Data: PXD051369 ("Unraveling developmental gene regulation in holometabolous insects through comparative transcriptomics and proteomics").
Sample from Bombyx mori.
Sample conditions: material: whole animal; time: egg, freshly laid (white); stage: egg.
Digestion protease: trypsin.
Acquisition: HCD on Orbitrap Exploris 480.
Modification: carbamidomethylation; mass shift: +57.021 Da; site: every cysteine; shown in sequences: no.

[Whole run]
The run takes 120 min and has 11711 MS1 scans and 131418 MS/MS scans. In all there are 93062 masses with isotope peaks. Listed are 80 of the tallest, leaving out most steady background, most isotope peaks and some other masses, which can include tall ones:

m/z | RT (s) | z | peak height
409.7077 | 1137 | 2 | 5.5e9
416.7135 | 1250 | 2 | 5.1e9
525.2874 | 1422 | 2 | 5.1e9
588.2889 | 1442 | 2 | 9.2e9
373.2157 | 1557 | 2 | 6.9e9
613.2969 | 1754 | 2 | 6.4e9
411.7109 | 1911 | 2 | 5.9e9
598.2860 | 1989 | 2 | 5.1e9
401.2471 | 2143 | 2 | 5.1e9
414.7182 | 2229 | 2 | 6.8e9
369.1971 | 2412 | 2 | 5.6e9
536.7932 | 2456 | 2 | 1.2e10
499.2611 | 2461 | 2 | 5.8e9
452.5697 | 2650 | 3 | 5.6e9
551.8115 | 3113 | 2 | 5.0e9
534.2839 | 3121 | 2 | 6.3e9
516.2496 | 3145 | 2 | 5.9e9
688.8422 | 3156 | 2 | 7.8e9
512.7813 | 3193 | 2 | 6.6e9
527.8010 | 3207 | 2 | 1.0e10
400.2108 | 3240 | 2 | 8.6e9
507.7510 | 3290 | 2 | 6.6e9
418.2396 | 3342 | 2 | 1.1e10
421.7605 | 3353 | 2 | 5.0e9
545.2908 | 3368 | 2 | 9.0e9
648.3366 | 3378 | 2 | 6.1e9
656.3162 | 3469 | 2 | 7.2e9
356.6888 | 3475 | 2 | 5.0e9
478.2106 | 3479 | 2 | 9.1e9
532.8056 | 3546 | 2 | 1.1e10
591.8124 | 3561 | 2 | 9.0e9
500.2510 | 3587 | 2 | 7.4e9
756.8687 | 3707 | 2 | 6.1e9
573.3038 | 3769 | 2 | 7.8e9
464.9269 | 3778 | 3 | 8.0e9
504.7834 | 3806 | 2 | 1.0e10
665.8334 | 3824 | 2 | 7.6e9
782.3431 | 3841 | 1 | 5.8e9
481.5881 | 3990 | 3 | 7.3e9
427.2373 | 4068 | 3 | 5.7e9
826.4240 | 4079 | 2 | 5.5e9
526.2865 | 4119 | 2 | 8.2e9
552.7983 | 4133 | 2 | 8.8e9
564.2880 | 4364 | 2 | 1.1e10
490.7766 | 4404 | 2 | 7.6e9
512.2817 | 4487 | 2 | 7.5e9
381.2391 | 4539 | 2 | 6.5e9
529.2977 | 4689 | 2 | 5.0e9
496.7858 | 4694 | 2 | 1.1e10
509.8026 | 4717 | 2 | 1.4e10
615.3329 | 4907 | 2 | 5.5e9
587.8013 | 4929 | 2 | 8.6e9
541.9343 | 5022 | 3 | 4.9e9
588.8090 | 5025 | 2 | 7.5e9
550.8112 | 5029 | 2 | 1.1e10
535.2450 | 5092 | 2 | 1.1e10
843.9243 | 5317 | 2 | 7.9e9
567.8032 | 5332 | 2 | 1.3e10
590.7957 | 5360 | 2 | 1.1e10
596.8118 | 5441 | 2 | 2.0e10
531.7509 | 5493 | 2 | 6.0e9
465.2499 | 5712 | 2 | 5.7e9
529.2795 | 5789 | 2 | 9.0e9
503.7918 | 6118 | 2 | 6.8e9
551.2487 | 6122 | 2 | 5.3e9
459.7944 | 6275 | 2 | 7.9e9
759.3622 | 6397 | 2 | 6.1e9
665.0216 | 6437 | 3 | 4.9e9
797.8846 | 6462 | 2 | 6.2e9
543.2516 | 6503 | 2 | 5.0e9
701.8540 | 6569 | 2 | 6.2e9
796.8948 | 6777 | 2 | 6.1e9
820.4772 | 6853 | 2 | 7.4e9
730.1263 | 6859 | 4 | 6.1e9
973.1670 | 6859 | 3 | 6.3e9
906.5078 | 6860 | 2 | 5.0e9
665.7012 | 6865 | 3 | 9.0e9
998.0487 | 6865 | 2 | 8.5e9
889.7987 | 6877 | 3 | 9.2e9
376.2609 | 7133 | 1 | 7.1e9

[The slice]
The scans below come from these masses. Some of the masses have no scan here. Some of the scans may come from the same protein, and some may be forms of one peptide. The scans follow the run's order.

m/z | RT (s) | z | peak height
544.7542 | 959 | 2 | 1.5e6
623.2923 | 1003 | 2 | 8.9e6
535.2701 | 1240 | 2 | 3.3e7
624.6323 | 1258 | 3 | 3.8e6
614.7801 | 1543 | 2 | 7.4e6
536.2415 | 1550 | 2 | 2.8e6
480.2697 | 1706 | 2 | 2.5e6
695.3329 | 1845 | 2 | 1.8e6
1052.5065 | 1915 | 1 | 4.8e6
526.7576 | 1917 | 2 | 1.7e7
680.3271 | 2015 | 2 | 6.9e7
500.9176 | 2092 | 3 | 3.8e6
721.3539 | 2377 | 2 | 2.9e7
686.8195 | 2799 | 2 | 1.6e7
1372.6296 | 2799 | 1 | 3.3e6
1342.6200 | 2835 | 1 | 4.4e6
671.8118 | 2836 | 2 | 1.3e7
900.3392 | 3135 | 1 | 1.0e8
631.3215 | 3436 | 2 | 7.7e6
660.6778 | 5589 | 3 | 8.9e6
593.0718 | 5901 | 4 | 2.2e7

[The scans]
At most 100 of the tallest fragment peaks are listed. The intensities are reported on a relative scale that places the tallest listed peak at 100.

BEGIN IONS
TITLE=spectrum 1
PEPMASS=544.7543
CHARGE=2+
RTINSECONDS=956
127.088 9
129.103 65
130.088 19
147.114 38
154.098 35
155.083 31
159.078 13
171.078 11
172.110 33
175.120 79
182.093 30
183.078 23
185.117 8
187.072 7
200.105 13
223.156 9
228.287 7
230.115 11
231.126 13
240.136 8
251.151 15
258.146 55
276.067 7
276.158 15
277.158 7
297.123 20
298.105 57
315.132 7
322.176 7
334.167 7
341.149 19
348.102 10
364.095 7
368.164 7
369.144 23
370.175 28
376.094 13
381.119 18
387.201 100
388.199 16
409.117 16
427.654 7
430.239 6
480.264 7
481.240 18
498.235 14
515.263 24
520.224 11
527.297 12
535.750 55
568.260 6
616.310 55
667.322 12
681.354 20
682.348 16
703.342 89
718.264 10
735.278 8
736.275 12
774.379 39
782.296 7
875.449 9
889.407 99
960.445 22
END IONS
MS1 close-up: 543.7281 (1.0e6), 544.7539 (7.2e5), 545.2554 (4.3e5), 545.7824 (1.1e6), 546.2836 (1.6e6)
Fragment ions: 175.12 = y1 +R; 387.20 = y3 +PD; 515.26 = y4 +Q; 616.31 = y5 +T; 703.34 = y6 +S; 774.38 = y7 +A; 889.41 = y8 +D; 960.45 = y9 +A; 200.11 = b2 +QA; 315.13 = b3 +D; 370.18 = y3-NH3; 498.24 = y4-NH3; 182.09 = b2-H2O; 183.08 = b2-NH3; 297.12 = b3-H2O; 298.11 = b3-NH3; 369.14 = b4-NH3; 172.11 = a2; 535.75 = prec-H2O^2; 159.08 = int(AS); 187.07 = int(AD); 230.12 = int(TQ); 341.15 = int(QPD)
Likeliest peptide: QADASTQPDR [99%]

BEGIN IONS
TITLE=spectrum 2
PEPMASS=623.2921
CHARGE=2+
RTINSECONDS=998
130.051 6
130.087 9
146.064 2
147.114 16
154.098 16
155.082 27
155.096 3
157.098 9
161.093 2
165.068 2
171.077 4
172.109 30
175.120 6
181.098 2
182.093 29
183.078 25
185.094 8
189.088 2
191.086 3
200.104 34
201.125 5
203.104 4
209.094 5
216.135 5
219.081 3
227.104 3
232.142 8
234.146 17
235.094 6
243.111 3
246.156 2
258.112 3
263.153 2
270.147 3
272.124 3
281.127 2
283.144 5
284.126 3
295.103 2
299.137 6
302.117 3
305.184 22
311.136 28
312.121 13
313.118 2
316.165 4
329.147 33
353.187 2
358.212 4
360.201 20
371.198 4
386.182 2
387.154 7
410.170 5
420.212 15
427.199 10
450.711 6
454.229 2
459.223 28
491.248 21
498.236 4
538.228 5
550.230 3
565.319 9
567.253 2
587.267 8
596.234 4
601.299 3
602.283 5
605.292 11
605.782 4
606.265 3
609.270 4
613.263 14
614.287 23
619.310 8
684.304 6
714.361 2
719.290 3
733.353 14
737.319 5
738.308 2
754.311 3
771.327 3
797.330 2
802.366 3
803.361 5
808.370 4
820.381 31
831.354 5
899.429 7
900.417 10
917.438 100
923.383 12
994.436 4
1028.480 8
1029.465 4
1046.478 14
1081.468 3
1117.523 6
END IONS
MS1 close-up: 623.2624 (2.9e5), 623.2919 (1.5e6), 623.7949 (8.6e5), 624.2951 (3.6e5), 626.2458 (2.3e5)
Fragment ions: 147.11 = y1 +K; 234.15 = y2 +S; 305.18 = y3 +A; 420.21 = y4 +D; 491.25 = y5 +A; 619.31 = y6 +Q; 733.35 = y7 +N; 820.38 = y8 +S; 917.44 = y9 +P; 459.22 = y9^2; 1046.48 = y10 +E; 1117.52 = y11 +A; 200.10 = b2 +QA; 329.15 = b3 +E; 130.09 = y1-NH3; 216.14 = y2-H2O; 601.30 = y6-H2O; 602.28 = y6-NH3; 803.36 = y8-NH3; 899.43 = y9-H2O; 900.42 = y9-NH3; 450.71 = y9-NH3^2; 1028.48 = y10-H2O; 1029.47 = y10-NH3; 182.09 = b2-H2O; 183.08 = b2-NH3; 311.14 = b3-H2O; 312.12 = b3-NH3; 609.27 = b6-H2O; 737.32 = b7-H2O; 738.31 = b7-NH3; 808.37 = b8-H2O; 923.38 = b9-H2O; 994.44 = b10-H2O; 1081.47 = b11-H2O; 172.11 = a2; 614.29 = prec-H2O^2; 157.10 = int(PS-CO); 185.09 = int(PS); 209.09 = int(EP-H2O); 227.10 = int(EP); 243.11 = int(NQ); 258.11 = int(ADA); 281.13 = int(PSN-H2O); 299.14 = int(PSN); 427.20 = int(PSNQ); 498.24 = int(PSNQA); 613.26 = int(PSNQAD)
Likeliest peptide: QAEPSNQADASK [99%]

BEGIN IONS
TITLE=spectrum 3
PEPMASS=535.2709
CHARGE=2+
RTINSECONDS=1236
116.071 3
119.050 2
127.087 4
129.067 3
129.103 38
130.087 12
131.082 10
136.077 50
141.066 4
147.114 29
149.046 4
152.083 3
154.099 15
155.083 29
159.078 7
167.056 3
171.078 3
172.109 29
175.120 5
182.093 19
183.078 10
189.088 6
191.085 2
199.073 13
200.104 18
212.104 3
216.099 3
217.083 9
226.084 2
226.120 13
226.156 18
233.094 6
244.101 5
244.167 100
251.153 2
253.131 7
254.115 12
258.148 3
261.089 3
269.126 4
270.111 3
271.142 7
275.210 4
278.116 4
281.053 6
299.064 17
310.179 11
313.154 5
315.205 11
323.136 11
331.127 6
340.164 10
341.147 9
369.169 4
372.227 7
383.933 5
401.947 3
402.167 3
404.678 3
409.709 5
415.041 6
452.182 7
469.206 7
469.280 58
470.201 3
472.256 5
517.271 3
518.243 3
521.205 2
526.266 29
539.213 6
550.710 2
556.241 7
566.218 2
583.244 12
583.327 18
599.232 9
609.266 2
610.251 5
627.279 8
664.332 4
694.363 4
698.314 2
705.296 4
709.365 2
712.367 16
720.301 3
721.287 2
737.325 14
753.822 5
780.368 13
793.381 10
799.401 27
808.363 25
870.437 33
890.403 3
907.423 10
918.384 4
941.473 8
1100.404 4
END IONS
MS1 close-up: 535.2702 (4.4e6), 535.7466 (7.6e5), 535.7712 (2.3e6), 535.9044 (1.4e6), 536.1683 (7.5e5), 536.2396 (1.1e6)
Fragment ions: 147.11 = y1 +K; 244.17 = y2 +P; 315.21 = y3 +A; 372.23 = y4 +G; 469.28 = y5 +P; 583.33 = y6 +N; 712.37 = y7 +E; 799.40 = y8 +S; 870.44 = y9 +A; 941.47 = y10 +A; 200.10 = b2 +QA; 271.14 = b3 +A; 698.31 = b7; 129.10 = y1-H2O; 130.09 = y1-NH3; 226.16 = y2-H2O; 694.36 = y7-H2O; 182.09 = b2-H2O; 183.08 = b2-NH3; 253.13 = b3-H2O; 254.12 = b3-NH3; 340.16 = b4-H2O; 341.15 = b4-NH3; 469.21 = b5-H2O; 737.33 = b8-H2O; 808.36 = b9-H2O; 172.11 = a2; 526.27 = prec-H2O^2; 127.09 = int(PG-CO); 129.07 = int(GA); 131.08 = int(AS-CO); 141.07 = int(AS-H2O); 155.08 = int(PG); 159.08 = int(AS); 189.09 = int(SE-CO); 199.07 = int(SE-H2O); 212.10 = int(NP); 217.08 = int(SE); 226.12 = int(PGA); 269.13 = int(NPG); 331.13 = int(SEN); 402.17 = int(ASEN)
Likeliest peptide: QAASENPGAPK [99%]

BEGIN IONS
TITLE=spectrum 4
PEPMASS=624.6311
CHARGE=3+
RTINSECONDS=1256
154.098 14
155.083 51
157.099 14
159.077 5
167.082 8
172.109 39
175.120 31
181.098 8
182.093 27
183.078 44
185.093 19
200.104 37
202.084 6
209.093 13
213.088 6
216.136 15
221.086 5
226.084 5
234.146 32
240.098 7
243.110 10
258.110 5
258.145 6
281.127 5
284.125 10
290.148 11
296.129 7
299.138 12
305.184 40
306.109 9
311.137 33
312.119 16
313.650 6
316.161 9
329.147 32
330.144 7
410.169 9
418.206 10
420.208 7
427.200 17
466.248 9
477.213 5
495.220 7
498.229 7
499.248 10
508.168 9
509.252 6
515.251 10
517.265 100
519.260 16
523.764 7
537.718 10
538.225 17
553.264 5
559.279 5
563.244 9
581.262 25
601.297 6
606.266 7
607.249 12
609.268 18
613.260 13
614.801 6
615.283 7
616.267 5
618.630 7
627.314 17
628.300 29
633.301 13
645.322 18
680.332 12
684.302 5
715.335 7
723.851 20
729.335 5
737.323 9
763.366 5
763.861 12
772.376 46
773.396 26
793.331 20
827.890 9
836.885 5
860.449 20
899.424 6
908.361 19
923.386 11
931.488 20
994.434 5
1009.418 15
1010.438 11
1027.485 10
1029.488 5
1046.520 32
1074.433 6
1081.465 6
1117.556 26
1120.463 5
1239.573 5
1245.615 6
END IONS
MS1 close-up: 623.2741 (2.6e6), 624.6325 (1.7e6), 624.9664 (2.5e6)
Compared with scan 2, the neutral mass is about 626.30 Da heavier. Recurring here: scan 2's b2, b3, y2, y3 and y4. Shifted by that mass, divided by the ion's charge: scan 2's y5 to 1117.56 (y11 here), y6 to 1245.62 (y12 here), y9^2 to 772.38 (y15^2 here).
Fragment ions: 234.15 = y2 +SK; 305.18 = y3 +A; 420.21 = y4 +D; 517.27 = y5 +P; 645.32 = y6 +Q; 860.45 = y8 +SK; 931.49 = y9 +A; 466.25 = y9^2; 1046.52 = y10 +D; 523.76 = y10^2; 1117.56 = y11 +A; 559.28 = y11^2; 1245.62 = y12 +Q; 680.33 = y13^2 +N; 723.85 = y14^2 +S; 772.38 = y15^2 +P; 200.10 = b2 +QA; 329.15 = b3 +E; 216.14 = y2-H2O; 499.25 = y5-H2O; 627.31 = y6-H2O; 628.30 = y6-NH3; 1029.49 = y10-NH3; 515.25 = y10-NH3^2; 614.80 = y12-NH3^2; 715.34 = y14-NH3^2; 763.37 = y15-H2O^2; 763.86 = y15-NH3^2; 827.89 = y16-H2O^2; 182.09 = b2-H2O; 183.08 = b2-NH3; 311.14 = b3-H2O; 312.12 = b3-NH3; 495.22 = b5-H2O; 609.27 = b6-H2O; 737.32 = b7-H2O; 923.39 = b9-H2O; 994.43 = b10-H2O; 1081.47 = b11-H2O; 172.11 = a2; 618.63 = prec-H2O^3; 157.10 = int(PS-CO); 159.08 = int(AS); 167.08 = int(PS-H2O); 185.09 = int(PS); 202.08 = int(SN); 213.09 = int(PD); 243.11 = int(NQ); 258.11 = int(ADA); 281.13 = int(PSN-H2O); 284.13 = int(PDA); 299.14 = int(PSN); 330.14 = int(SNQ); 427.20 = int(PSNQ); 613.26 = int(PSNQAD)
Likeliest peptide: QAEPSNQADASKQPDASK [99%]

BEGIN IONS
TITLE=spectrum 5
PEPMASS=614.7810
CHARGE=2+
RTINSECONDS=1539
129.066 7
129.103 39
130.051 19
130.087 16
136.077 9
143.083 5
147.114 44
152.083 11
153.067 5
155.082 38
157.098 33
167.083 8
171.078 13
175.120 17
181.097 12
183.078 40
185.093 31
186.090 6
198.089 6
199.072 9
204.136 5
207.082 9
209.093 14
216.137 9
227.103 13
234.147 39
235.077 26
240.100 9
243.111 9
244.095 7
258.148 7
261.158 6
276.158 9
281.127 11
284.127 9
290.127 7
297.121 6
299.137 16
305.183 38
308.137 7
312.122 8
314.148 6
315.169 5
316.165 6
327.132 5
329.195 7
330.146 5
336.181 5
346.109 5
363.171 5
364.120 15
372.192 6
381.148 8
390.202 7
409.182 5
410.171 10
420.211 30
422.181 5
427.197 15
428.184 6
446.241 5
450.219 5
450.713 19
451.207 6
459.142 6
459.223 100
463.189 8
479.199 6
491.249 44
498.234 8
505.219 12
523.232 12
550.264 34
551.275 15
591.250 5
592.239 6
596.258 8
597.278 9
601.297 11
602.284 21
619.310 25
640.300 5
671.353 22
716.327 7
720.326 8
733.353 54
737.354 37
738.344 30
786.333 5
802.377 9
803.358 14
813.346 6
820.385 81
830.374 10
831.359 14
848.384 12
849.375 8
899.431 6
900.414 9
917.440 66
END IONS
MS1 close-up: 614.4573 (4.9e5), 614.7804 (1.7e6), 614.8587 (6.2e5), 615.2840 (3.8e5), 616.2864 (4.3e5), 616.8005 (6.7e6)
Against scan 2, the neutral mass is about 17.02 Da lighter. Recurring here: that scan's y3, y4, y5, y6, y7, y8, y9 and y9^2. Moved by the same mass: that scan's b2 to 183.08, b3 to 312.12.
Fragment ions: 147.11 = y1 +K; 234.15 = y2 +S; 305.18 = y3 +A; 420.21 = y4 +D; 491.25 = y5 +A; 619.31 = y6 +Q; 733.35 = y7 +N; 820.39 = y8 +S; 917.44 = y9 +P; 459.22 = y9^2; 183.08 = b2 +[-17.0265]-QA; 312.12 = b3 +E; 129.10 = y1-H2O; 130.09 = y1-NH3; 216.14 = y2-H2O; 601.30 = y6-H2O; 602.28 = y6-NH3; 716.33 = y7-NH3; 802.38 = y8-H2O; 803.36 = y8-NH3; 899.43 = y9-H2O; 900.41 = y9-NH3; 450.22 = y9-H2O^2; 450.71 = y9-NH3^2; 592.24 = b6-H2O; 155.08 = a2; 284.13 = a3; 157.10 = int(PS-CO); 167.08 = int(PS-H2O); 185.09 = int(PS); 209.09 = int(EP-H2O); 227.10 = int(EP); 243.11 = int(NQ); 281.13 = int(PSN-H2O); 299.14 = int(PSN); 314.15 = int(NQA); 427.20 = int(PSNQ); 428.18 = int(EPSN); 498.23 = int(PSNQA)
Likeliest peptide: [-17.0265]-QAEPSNQADASK [99%]

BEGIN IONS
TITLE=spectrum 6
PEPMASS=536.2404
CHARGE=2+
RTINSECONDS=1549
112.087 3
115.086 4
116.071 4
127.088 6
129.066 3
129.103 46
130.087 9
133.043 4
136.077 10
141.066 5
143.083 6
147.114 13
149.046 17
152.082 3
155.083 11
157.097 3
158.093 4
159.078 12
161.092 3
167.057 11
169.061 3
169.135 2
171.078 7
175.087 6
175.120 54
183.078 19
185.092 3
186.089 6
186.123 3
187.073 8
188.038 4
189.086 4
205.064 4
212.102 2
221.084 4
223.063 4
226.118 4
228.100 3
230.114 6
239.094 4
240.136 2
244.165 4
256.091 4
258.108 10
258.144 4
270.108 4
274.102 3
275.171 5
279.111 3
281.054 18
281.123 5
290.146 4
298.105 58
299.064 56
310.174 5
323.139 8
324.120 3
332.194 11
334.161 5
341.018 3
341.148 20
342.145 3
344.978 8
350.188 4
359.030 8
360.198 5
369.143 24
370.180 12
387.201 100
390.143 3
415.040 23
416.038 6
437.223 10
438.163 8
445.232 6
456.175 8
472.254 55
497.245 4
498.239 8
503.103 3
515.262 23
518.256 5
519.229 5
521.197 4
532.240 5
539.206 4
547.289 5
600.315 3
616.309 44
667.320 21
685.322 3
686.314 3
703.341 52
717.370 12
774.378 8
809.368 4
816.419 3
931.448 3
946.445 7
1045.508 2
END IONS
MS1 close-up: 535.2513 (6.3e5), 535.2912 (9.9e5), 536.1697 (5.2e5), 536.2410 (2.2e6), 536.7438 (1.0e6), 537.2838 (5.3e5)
Relative to scan 1, this peptide measures about 17.03 Da lighter. Recurring here: that scan's y1, y3, y4, y5, y6 and y7. Shifted by that mass: that scan's b2 to 183.08, b3 to 298.11.
Fragment ions: 175.12 = y1 +R; 290.15 = y2 +D; 387.20 = y3 +P; 515.26 = y4 +Q; 616.31 = y5 +T; 703.34 = y6 +S; 774.38 = y7 +A; 183.08 = b2 +[-17.0265]-QA; 298.11 = b3 +D; 369.14 = b4 +A; 456.18 = b5 +S; 158.09 = y1-NH3; 497.25 = y4-H2O; 686.31 = y6-NH3; 438.16 = b5-H2O; 155.08 = a2; 270.11 = a3; 341.15 = a4; 141.07 = int(AS-H2O); 159.08 = int(AS); 161.09 = int(ST-CO); 171.08 = int(ST-H2O); 187.07 = int(AD); 189.09 = int(ST); 226.12 = int(QP); 230.11 = int(TQ); 258.11 = int(ADA); 112.09 = R-NH3 immonium
Likeliest peptide: [-17.0265]-QADASTQPDR [99%]

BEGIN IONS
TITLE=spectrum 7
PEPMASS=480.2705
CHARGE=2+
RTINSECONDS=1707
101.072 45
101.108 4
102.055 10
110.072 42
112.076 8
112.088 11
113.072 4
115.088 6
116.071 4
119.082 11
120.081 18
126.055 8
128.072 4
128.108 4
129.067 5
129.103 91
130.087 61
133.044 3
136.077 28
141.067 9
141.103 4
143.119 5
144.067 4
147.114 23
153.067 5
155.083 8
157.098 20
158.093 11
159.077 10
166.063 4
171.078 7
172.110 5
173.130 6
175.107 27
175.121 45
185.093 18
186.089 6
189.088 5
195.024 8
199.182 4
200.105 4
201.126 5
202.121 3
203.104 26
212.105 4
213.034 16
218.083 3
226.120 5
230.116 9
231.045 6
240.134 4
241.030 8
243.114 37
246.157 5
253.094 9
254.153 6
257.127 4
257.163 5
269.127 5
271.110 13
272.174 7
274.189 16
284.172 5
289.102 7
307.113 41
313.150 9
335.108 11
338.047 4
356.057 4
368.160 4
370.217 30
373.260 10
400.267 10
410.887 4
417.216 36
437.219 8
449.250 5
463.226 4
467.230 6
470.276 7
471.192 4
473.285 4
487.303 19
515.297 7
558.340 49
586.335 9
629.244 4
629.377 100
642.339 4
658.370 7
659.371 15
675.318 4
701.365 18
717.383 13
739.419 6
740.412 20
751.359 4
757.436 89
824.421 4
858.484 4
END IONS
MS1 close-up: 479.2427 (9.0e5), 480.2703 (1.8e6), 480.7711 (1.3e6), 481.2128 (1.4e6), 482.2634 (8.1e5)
Fragment ions: 175.12 = y1 +R; 274.19 = y2 +V; 373.26 = y3 +V; 487.30 = y4 +N; 558.34 = y5 +A; 629.38 = y6 +A; 757.44 = y7 +Q; 858.48 = y8 +T; 203.10 = b2 +TT; 158.09 = y1-NH3; 257.16 = y2-NH3; 470.28 = y4-NH3; 740.41 = y7-NH3; 185.09 = b2-H2O; 313.15 = b3-H2O; 175.11 = a2; 257.13 = int(AAN); 101.07 = Q immonium; 112.09 = R-NH3 immonium
Likeliest peptide: TTQAANVVR [99%]

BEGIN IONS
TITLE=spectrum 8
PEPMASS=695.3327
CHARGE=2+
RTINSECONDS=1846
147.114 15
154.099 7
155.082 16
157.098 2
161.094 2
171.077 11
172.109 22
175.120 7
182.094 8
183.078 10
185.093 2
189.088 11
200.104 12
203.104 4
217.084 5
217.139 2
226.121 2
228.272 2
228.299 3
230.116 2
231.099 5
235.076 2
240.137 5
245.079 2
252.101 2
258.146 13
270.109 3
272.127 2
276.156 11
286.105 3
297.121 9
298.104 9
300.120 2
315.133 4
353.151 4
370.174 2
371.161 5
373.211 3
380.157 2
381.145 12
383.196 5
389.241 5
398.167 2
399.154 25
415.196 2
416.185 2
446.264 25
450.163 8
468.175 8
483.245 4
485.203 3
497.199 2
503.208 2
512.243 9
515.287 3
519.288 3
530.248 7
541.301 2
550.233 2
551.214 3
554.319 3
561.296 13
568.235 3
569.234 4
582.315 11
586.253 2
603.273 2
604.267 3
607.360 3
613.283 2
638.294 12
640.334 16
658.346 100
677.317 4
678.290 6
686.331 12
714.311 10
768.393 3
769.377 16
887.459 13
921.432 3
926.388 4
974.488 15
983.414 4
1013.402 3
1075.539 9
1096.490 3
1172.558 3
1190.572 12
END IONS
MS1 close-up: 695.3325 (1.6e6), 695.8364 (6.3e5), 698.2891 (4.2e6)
Fragment ions: 147.11 = y1 +K; 276.16 = y2 +E; 389.24 = y3 +L; 446.26 = y4 +G; 561.30 = y5 +D; 658.35 = y6 +P; 887.46 = y8 +TQ; 974.49 = y9 +S; 1075.54 = y10 +T; 1190.57 = y11 +D; 200.10 = b2 +QA; 315.13 = b3 +D; 416.19 = b4 +T; 503.21 = b5 +S; 604.27 = b6 +T; 258.15 = y2-H2O; 640.33 = y6-H2O; 768.39 = y7-H2O; 769.38 = y7-NH3; 1172.56 = y11-H2O; 182.09 = b2-H2O; 183.08 = b2-NH3; 297.12 = b3-H2O; 298.10 = b3-NH3; 398.17 = b4-H2O; 399.15 = b4-NH3; 485.20 = b5-H2O; 586.25 = b6-H2O; 714.31 = b7-H2O; 926.39 = b9-H2O; 983.41 = b10-H2O; 1096.49 = b11-H2O; 172.11 = a2; 686.33 = prec-H2O^2; 161.09 = int(TS-CO); 171.08 = int(TS-H2O); 189.09 = int(TS); 217.08 = int(DT); 226.12 = int(QP); 230.12 = int(TQ); 270.11 = int(PDG); 383.20 = int(PDGL); 512.24 = int(PDGLE)
Likeliest peptide: QADTSTQPDGLEK [99%]

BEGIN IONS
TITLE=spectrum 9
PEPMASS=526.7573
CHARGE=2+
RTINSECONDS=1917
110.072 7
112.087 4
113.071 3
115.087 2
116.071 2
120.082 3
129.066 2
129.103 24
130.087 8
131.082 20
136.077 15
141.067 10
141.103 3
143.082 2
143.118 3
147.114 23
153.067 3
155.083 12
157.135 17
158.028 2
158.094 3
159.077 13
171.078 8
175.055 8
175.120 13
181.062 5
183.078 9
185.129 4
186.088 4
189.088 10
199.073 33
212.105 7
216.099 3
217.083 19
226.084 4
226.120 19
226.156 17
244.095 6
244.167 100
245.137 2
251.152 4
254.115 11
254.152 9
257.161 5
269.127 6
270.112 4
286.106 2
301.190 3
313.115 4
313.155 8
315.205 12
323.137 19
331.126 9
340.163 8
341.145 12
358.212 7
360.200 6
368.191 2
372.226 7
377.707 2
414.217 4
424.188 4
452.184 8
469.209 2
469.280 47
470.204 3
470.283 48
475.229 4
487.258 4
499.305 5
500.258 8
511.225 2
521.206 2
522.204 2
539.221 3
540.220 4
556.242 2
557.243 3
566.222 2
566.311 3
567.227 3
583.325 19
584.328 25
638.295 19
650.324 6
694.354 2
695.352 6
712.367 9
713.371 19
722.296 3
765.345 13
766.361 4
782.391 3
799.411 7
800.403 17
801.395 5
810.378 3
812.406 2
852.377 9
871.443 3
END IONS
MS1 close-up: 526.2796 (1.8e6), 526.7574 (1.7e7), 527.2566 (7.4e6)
Against scan 3, this peptide measures about 17.03 Da lighter. Shared peaks include scan 3's y1, y2, y3, y4, y5, y6 and y7. Shifted by that mass: that scan's b2 to 183.08, b3 to 254.12.
Fragment ions: 147.11 = y1 +K; 244.17 = y2 +P; 315.21 = y3 +A; 372.23 = y4 +G; 469.28 = y5 +P; 583.33 = y6 +N; 712.37 = y7 +E; 183.08 = b2 +[-17.0265]-QA; 254.12 = b3 +A; 341.15 = b4 +S; 129.10 = y1-H2O; 130.09 = y1-NH3; 226.16 = y2-H2O; 694.35 = y7-H2O; 323.14 = b4-H2O; 452.18 = b5-H2O; 566.22 = b6-H2O; 155.08 = a2; 226.12 = a3; 313.16 = a4; 269.13 = int(NPG); 313.12 = int(SEN-H2O); 331.13 = int(SEN); 340.16 = int(NPGA)
Likeliest peptide: [-17.0265]-QAASENPGAPK [99%]

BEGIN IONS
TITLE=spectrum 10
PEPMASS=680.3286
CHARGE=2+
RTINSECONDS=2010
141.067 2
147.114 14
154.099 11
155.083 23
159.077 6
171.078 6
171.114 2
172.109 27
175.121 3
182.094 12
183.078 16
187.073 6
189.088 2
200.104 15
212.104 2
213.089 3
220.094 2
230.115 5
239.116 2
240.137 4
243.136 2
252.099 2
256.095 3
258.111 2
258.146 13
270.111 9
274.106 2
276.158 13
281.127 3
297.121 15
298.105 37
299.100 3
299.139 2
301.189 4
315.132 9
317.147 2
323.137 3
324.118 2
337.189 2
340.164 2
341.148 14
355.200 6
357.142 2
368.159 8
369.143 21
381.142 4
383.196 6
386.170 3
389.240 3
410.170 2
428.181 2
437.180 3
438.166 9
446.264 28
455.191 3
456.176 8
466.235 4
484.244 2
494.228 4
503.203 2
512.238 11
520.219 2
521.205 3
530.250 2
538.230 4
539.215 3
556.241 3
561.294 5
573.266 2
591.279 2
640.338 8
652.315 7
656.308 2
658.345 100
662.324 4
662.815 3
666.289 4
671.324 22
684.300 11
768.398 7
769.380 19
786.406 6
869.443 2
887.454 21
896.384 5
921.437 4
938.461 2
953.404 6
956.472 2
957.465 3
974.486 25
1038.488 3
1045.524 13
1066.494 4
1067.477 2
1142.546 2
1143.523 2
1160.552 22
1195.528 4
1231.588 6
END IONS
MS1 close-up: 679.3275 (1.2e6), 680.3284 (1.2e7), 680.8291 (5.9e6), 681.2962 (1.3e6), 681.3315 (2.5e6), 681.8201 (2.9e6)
Fragment ions: 147.11 = y1 +K; 276.16 = y2 +E; 389.24 = y3 +L; 446.26 = y4 +G; 561.29 = y5 +D; 658.35 = y6 +P; 786.41 = y7 +Q; 887.45 = y8 +T; 974.49 = y9 +S; 1045.52 = y10 +A; 1160.55 = y11 +D; 1231.59 = y12 +A; 200.10 = b2 +QA; 315.13 = b3 +D; 386.17 = b4 +A; 258.15 = y2-H2O; 640.34 = y6-H2O; 768.40 = y7-H2O; 769.38 = y7-NH3; 869.44 = y8-H2O; 956.47 = y9-H2O; 957.47 = y9-NH3; 1142.55 = y11-H2O; 1143.52 = y11-NH3; 182.09 = b2-H2O; 183.08 = b2-NH3; 297.12 = b3-H2O; 298.11 = b3-NH3; 368.16 = b4-H2O; 369.14 = b4-NH3; 455.19 = b5-H2O; 456.18 = b5-NH3; 556.24 = b6-H2O; 684.30 = b7-H2O; 896.38 = b9-H2O; 953.40 = b10-H2O; 1066.49 = b11-H2O; 1067.48 = b11-NH3; 1195.53 = b12-H2O; 172.11 = a2; 671.32 = prec-H2O^2; 141.07 = int(AS-H2O); 159.08 = int(AS); 171.08 = int(ST-H2O); 171.11 = int(GL); 187.07 = int(AD); 189.09 = int(ST); 212.10 = int(TQ-H2O); 213.09 = int(PD); 230.12 = int(TQ); 243.14 = int(LE); 256.10 = int(DAS-H2O); 258.11 = int(ADA); 270.11 = int(PDG); 274.11 = int(DAS); 299.14 = int(STQ-H2O); 317.15 = int(STQ); 341.15 = int(QPD); 383.20 = int(PDGL); 512.24 = int(PDGLE)
Likeliest peptide: QADASTQPDGLEK [99%]

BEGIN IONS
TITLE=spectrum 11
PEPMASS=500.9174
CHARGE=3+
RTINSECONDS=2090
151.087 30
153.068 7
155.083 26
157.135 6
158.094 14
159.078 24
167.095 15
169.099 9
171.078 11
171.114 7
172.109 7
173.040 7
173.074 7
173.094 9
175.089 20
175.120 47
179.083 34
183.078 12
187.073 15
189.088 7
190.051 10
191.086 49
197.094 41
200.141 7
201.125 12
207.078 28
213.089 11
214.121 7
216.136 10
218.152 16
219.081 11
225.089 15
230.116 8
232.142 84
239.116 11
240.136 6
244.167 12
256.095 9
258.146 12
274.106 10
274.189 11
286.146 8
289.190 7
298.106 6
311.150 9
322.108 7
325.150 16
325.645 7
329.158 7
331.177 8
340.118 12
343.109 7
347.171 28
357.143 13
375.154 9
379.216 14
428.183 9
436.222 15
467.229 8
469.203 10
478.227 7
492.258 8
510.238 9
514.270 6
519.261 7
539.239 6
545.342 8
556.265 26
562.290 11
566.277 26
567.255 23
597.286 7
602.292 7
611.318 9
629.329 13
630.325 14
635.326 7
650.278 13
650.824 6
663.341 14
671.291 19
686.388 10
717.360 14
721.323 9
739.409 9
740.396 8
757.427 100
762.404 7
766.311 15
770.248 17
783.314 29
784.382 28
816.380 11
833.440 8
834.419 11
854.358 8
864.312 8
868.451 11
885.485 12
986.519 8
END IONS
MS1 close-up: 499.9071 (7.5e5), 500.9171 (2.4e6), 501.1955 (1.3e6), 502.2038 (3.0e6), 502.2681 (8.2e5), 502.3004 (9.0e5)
Fragment ions: 545.34 = y4; 757.43 = y6 +PD; 379.22 = y6^2; 885.49 = y7 +Q; 630.33 = y11^2; 171.08 = b1 +[+42.0106]-Q; 357.14 = b3 +AD; 428.18 = b4 +A; 258.15 = y2-H2O; 739.41 = y6-H2O; 740.40 = y6-NH3; 868.45 = y7-NH3; 225.09 = b2-NH3; 340.12 = b3-NH3; 214.12 = a2
Likeliest peptide: [+42.0106]-QADASTQPDRLEK [90%]

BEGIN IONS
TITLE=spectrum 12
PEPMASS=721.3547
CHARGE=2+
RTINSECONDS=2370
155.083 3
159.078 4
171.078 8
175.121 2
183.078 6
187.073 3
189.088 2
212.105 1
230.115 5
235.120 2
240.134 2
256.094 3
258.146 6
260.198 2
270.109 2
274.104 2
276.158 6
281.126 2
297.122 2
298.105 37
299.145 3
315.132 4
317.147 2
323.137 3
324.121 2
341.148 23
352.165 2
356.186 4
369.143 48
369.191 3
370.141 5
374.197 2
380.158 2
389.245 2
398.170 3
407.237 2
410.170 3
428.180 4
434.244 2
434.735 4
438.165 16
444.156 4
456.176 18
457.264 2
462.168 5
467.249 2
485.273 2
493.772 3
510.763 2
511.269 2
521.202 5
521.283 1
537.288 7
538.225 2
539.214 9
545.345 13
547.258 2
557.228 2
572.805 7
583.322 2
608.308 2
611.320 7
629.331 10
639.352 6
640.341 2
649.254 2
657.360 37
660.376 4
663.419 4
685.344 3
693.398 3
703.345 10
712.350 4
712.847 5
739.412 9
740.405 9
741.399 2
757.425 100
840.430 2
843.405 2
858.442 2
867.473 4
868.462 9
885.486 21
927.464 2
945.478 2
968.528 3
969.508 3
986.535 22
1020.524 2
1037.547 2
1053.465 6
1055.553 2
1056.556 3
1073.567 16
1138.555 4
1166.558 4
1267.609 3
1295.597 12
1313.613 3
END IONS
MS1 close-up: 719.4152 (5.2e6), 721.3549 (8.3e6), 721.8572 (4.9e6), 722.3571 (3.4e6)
Relative to scan 6, this peptide measures about 370.23 Da heavier. Recurring here: scan 6's b2, b3, b4 and b5. Moved by the same mass: that scan's y1 to 545.35 (y4 here), y2 to 660.38 (y5 here), y3 to 757.43 (y6 here), y4 to 885.49 (y7 here), y5 to 986.54 (y8 here).
Fragment ions: 276.16 = y2 +EK; 389.25 = y3 +L; 545.35 = y4 +R; 660.38 = y5 +D; 757.43 = y6 +P; 885.49 = y7 +Q; 986.54 = y8 +T; 493.77 = y8^2; 1073.57 = y9 +S; 537.29 = y9^2; 572.81 = y10^2 +A; 183.08 = b2 +[-17.0265]-QA; 298.11 = b3 +D; 369.14 = b4 +A; 456.18 = b5 +S; 557.23 = b6 +T; 1053.47 = b10; 1166.56 = b11 +L; 1295.60 = b12 +E; 258.15 = y2-H2O; 739.41 = y6-H2O; 740.41 = y6-NH3; 867.47 = y7-H2O; 868.46 = y7-NH3; 434.24 = y7-H2O^2; 434.74 = y7-NH3^2; 968.53 = y8-H2O; 969.51 = y8-NH3; 1055.55 = y9-H2O; 438.17 = b5-H2O; 539.21 = b6-H2O; 155.08 = a2; 270.11 = a3; 341.15 = a4; 428.18 = a5; 1138.56 = a11; 1267.61 = a12; 712.35 = prec-H2O^2; 712.85 = prec-NH3^2; 159.08 = int(AS); 171.08 = int(ST-H2O); 187.07 = int(AD); 189.09 = int(ST); 212.11 = int(TQ-H2O); 230.12 = int(TQ); 256.09 = int(DAS-H2O); 274.10 = int(DAS); 317.15 = int(STQ); 369.19 = int(PDR); 611.32 = int(PDRLE)
Likeliest peptide: [-17.0265]-QADASTQPDRLEK [99%]

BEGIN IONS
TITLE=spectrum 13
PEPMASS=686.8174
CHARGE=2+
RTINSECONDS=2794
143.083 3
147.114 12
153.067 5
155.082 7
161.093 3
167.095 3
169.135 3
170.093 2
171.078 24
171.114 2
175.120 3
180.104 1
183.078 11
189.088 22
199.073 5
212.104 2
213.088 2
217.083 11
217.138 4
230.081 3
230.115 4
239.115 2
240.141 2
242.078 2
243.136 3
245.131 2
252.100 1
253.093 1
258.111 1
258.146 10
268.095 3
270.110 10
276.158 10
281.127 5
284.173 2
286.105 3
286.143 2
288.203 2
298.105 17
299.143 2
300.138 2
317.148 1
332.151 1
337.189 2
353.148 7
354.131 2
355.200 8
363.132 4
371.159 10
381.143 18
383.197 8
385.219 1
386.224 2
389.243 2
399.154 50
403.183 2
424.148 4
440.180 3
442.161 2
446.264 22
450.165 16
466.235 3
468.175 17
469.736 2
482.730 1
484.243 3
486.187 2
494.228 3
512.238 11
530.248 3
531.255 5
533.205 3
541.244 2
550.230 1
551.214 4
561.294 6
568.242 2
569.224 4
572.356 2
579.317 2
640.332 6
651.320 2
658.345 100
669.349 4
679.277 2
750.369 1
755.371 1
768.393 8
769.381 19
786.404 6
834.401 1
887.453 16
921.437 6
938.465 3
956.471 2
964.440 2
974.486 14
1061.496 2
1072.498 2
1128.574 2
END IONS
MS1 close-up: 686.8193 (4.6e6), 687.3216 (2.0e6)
Compared with scan 8, this peptide measures about 17.03 Da lighter. Recurring here: scan 8's y1, y2, y3, y4, y5, y6, y8 and y9. Moved by the same mass: that scan's b2 to 183.08, b3 to 298.11, b4 to 399.15, b5 to 486.19.
Fragment ions: 147.11 = y1 +K; 276.16 = y2 +E; 389.24 = y3 +L; 446.26 = y4 +G; 561.29 = y5 +D; 658.35 = y6 +P; 786.40 = y7 +Q; 887.45 = y8 +T; 974.49 = y9 +S; 183.08 = b2 +[-17.0265]-QA; 298.11 = b3 +D; 399.15 = b4 +T; 486.19 = b5 +S; 258.15 = y2-H2O; 640.33 = y6-H2O; 768.39 = y7-H2O; 769.38 = y7-NH3; 956.47 = y9-H2O; 381.14 = b4-H2O; 468.18 = b5-H2O; 569.22 = b6-H2O; 155.08 = a2; 270.11 = a3; 371.16 = a4; 161.09 = int(TS-CO); 171.08 = int(TS-H2O); 171.11 = int(GL); 189.09 = int(TS); 199.07 = int(DT-H2O); 212.10 = int(TQ-H2O); 213.09 = int(PD); 217.08 = int(DT); 230.12 = int(TQ); 243.14 = int(LE); 286.14 = int(DGL); 317.15 = int(STQ); 383.20 = int(PDGL); 512.24 = int(PDGLE)
Likeliest peptide: [-17.0265]-QADTSTQPDGLEK [99%]

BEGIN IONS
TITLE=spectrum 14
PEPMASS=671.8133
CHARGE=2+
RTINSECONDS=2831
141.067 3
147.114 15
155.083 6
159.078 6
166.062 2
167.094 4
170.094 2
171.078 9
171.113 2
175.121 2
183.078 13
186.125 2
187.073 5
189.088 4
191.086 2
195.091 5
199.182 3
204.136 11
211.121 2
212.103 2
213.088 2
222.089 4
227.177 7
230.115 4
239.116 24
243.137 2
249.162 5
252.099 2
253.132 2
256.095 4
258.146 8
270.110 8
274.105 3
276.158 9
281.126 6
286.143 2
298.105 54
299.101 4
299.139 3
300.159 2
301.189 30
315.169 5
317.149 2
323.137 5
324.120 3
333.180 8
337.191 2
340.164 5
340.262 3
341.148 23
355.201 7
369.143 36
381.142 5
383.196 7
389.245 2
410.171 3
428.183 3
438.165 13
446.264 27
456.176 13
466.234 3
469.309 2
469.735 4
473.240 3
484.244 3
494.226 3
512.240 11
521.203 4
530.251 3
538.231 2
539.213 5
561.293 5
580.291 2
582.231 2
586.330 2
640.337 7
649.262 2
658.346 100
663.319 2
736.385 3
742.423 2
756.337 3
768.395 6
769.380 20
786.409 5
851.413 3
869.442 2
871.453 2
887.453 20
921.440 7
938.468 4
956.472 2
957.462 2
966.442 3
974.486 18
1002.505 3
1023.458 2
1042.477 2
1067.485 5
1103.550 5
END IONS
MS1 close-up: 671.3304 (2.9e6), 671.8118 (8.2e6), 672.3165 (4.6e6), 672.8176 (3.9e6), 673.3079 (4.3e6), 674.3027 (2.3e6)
Compared with scan 10, the neutral mass is about 17.03 Da lighter. Shared peaks include that scan's y2, y3, y4, y5, y6, y7, y8 and y9. Shifted by that mass: scan 10's b2 to 183.08, b3 to 298.11, b4 to 369.14.
Fragment ions: 147.11 = y1 +K; 276.16 = y2 +E; 389.25 = y3 +L; 446.26 = y4 +G; 561.29 = y5 +D; 658.35 = y6 +P; 786.41 = y7 +Q; 887.45 = y8 +T; 974.49 = y9 +S; 183.08 = b2 +[-17.0265]-QA; 298.11 = b3 +D; 369.14 = b4 +A; 456.18 = b5 +S; 258.15 = y2-H2O; 640.34 = y6-H2O; 768.40 = y7-H2O; 769.38 = y7-NH3; 869.44 = y8-H2O; 956.47 = y9-H2O; 957.46 = y9-NH3; 438.17 = b5-H2O; 539.21 = b6-H2O; 155.08 = a2; 270.11 = a3; 341.15 = a4; 428.18 = a5; 141.07 = int(AS-H2O); 159.08 = int(AS); 171.08 = int(ST-H2O); 171.11 = int(GL); 187.07 = int(AD); 189.09 = int(ST); 212.10 = int(TQ-H2O); 213.09 = int(PD); 230.12 = int(TQ); 243.14 = int(LE); 256.10 = int(DAS-H2O); 274.11 = int(DAS); 286.14 = int(DGL); 299.14 = int(STQ-H2O); 300.16 = int(GLE); 317.15 = int(STQ); 383.20 = int(PDGL); 512.24 = int(PDGLE)
Likeliest peptide: [-17.0265]-QADASTQPDGLEK [99%]

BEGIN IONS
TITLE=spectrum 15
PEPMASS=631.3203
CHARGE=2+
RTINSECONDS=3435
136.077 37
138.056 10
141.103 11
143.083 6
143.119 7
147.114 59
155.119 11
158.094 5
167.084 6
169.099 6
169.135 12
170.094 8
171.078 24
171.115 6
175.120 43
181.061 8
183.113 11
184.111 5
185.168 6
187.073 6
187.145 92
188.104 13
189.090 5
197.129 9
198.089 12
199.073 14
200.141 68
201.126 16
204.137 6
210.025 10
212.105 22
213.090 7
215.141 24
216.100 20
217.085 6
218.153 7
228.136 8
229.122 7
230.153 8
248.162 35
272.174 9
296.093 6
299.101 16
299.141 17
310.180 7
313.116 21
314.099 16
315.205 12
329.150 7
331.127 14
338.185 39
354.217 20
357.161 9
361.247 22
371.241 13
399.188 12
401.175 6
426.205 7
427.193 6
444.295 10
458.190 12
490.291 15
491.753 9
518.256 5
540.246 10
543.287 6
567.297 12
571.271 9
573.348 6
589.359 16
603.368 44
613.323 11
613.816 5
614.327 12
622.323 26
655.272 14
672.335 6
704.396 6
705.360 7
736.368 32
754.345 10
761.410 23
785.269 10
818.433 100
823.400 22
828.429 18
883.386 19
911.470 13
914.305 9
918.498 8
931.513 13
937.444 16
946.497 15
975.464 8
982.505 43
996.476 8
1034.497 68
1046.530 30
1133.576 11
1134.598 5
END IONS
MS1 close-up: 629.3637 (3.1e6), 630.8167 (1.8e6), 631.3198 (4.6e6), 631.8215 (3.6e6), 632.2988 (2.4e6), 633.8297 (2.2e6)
Fragment ions: 147.11 = y1 +K; 248.16 = y2 +T; 361.25 = y3 +L; 490.29 = y4 +E; 589.36 = y5 +V; 761.41 = y7 +GD; 818.43 = y8 +G; 931.51 = y9 +L; 1133.58 = y11 +SD; 567.30 = y11^2; 216.10 = b2 +QS; 331.13 = b3 +D; 230.15 = y2-H2O; 198.09 = b2-H2O; 199.07 = b2-NH3; 313.12 = b3-H2O; 314.10 = b3-NH3; 426.21 = b4-H2O; 540.25 = b6-H2O; 655.27 = b7-H2O; 754.35 = b8-H2O; 883.39 = b9-H2O; 996.48 = b10-H2O; 188.10 = a2; 622.32 = prec-H2O^2; 228.14 = int(LGG); 329.15 = int(GGDV)
Likeliest peptide: QSDLGGDVELTK [99%]

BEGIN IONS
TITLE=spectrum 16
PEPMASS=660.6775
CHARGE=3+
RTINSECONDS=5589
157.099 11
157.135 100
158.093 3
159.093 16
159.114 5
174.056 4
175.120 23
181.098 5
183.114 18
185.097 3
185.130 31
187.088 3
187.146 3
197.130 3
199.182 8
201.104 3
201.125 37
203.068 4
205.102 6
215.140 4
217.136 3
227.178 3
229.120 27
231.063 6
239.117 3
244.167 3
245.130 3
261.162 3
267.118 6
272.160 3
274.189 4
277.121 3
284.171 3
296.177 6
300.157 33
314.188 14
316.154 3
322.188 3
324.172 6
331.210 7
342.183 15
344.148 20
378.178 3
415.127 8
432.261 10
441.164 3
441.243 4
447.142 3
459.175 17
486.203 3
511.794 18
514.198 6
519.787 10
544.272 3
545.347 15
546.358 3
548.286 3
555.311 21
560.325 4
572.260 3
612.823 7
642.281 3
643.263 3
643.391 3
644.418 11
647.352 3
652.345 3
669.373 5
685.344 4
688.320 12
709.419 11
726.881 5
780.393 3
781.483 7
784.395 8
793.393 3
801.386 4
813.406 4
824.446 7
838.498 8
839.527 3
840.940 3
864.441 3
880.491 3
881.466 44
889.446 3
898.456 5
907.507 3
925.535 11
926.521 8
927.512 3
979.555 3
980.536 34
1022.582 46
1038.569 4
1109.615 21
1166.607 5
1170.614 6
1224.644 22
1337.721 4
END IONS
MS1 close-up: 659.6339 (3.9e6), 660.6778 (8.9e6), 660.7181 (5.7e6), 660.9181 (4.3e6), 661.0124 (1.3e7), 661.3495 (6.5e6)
Fragment ions: 175.12 = y1 +R; 274.19 = y2 +V; 331.21 = y3 +G; 432.26 = y4 +T; 545.35 = y5 +L; 644.42 = y6 +V; 781.48 = y7 +H; 838.50 = y8 +G; 925.54 = y9 +S; 1022.58 = y10 +P; 511.79 = y10^2; 1109.62 = y11 +S; 555.31 = y11^2; 1224.64 = y12 +D; 612.82 = y12^2; 1337.72 = y13 +L; 669.37 = y13^2; 726.88 = y14^2 +D; 784.40 = y15^2 +D; 840.94 = y16^2 +L; 898.46 = y17^2 +D; 185.13 = b2 +AI; 300.16 = b3 +D; 158.09 = y1-NH3; 314.19 = y3-NH3; 889.45 = y17-H2O^2; 157.14 = a2; 272.16 = a3; 157.10 = int(GV); 187.15 = int(LT-CO); 197.13 = int(LT-H2O); 201.13 = int(ID-CO); 203.07 = int(DS); 215.14 = int(LT); 229.12 = int(ID); 231.06 = int(DD); 316.15 = int(LDS); 344.15 = int(DLD); 459.18 = int(DLDD)
Likeliest peptide: AIDLDDLDSPSGHVLTGVR [99%]

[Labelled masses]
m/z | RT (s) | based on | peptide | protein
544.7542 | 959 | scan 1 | QADASTQPDR | Uncharacterized protein (A0A8R1WIC9)
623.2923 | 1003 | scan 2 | QAEPSNQADASK | Uncharacterized protein (A0A8R1WIC9)
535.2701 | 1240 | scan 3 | QAASENPGAPK | Uncharacterized protein (A0A8R1WIC9)
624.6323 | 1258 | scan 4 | QAEPSNQADASKQPDASK | Uncharacterized protein (A0A8R1WIC9)
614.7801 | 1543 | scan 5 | [-17.0265]-QAEPSNQADASK | Uncharacterized protein (A0A8R1WIC9)
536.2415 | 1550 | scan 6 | [-17.0265]-QADASTQPDR | Uncharacterized protein (A0A8R1WIC9)
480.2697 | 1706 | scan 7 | TTQAANVVR | Uncharacterized protein (A0A8R1WGU3)
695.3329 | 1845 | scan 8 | QADTSTQPDGLEK | Uncharacterized protein (A0A8R1WIC9)
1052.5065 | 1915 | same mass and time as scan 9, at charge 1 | [-17.0265]-QAASENPGAPK | Uncharacterized protein (A0A8R1WIC9)
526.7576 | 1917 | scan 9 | [-17.0265]-QAASENPGAPK | Uncharacterized protein (A0A8R1WIC9)
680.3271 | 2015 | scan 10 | QADASTQPDGLEK | Uncharacterized protein (A0A8R1WIC9)
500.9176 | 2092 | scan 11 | [+42.0106]-QADASTQPDRLEK | Uncharacterized protein (A0A8R1WIC9)
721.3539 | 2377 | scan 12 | [-17.0265]-QADASTQPDRLEK | Uncharacterized protein (A0A8R1WIC9)
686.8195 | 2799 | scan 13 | [-17.0265]-QADTSTQPDGLEK | Uncharacterized protein (A0A8R1WIC9)
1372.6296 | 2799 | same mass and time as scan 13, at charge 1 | [-17.0265]-QADTSTQPDGLEK | Uncharacterized protein (A0A8R1WIC9)
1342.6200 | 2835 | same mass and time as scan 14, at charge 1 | [-17.0265]-QADASTQPDGLEK | Uncharacterized protein (A0A8R1WIC9)
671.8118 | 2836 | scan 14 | [-17.0265]-QADASTQPDGLEK | Uncharacterized protein (A0A8R1WIC9)
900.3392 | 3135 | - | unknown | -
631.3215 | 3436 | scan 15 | QSDLGGDVELTK | Uncharacterized protein (A0A8R1WGU3)
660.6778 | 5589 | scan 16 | AIDLDDLDSPSGHVLTGVR | Uncharacterized protein (A0A8R1WGU3)
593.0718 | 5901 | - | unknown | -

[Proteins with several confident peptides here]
- Scans 1, 2, 3, 4, 5, 6, 8, 9, 10, 11, 12, 13 and 14: 7 peptides of Uncharacterized protein (101744109, A0A8R1WIC9). These scans cover residues 262-274, 298-310, 328-340 and 412-440 of its 544 residues.
- Scans 7, 15 and 16: 3 peptides of Uncharacterized protein (A0A8R1WGU3). These scans cover residues 46-57, 224-232 and 462-480 of its 640 residues.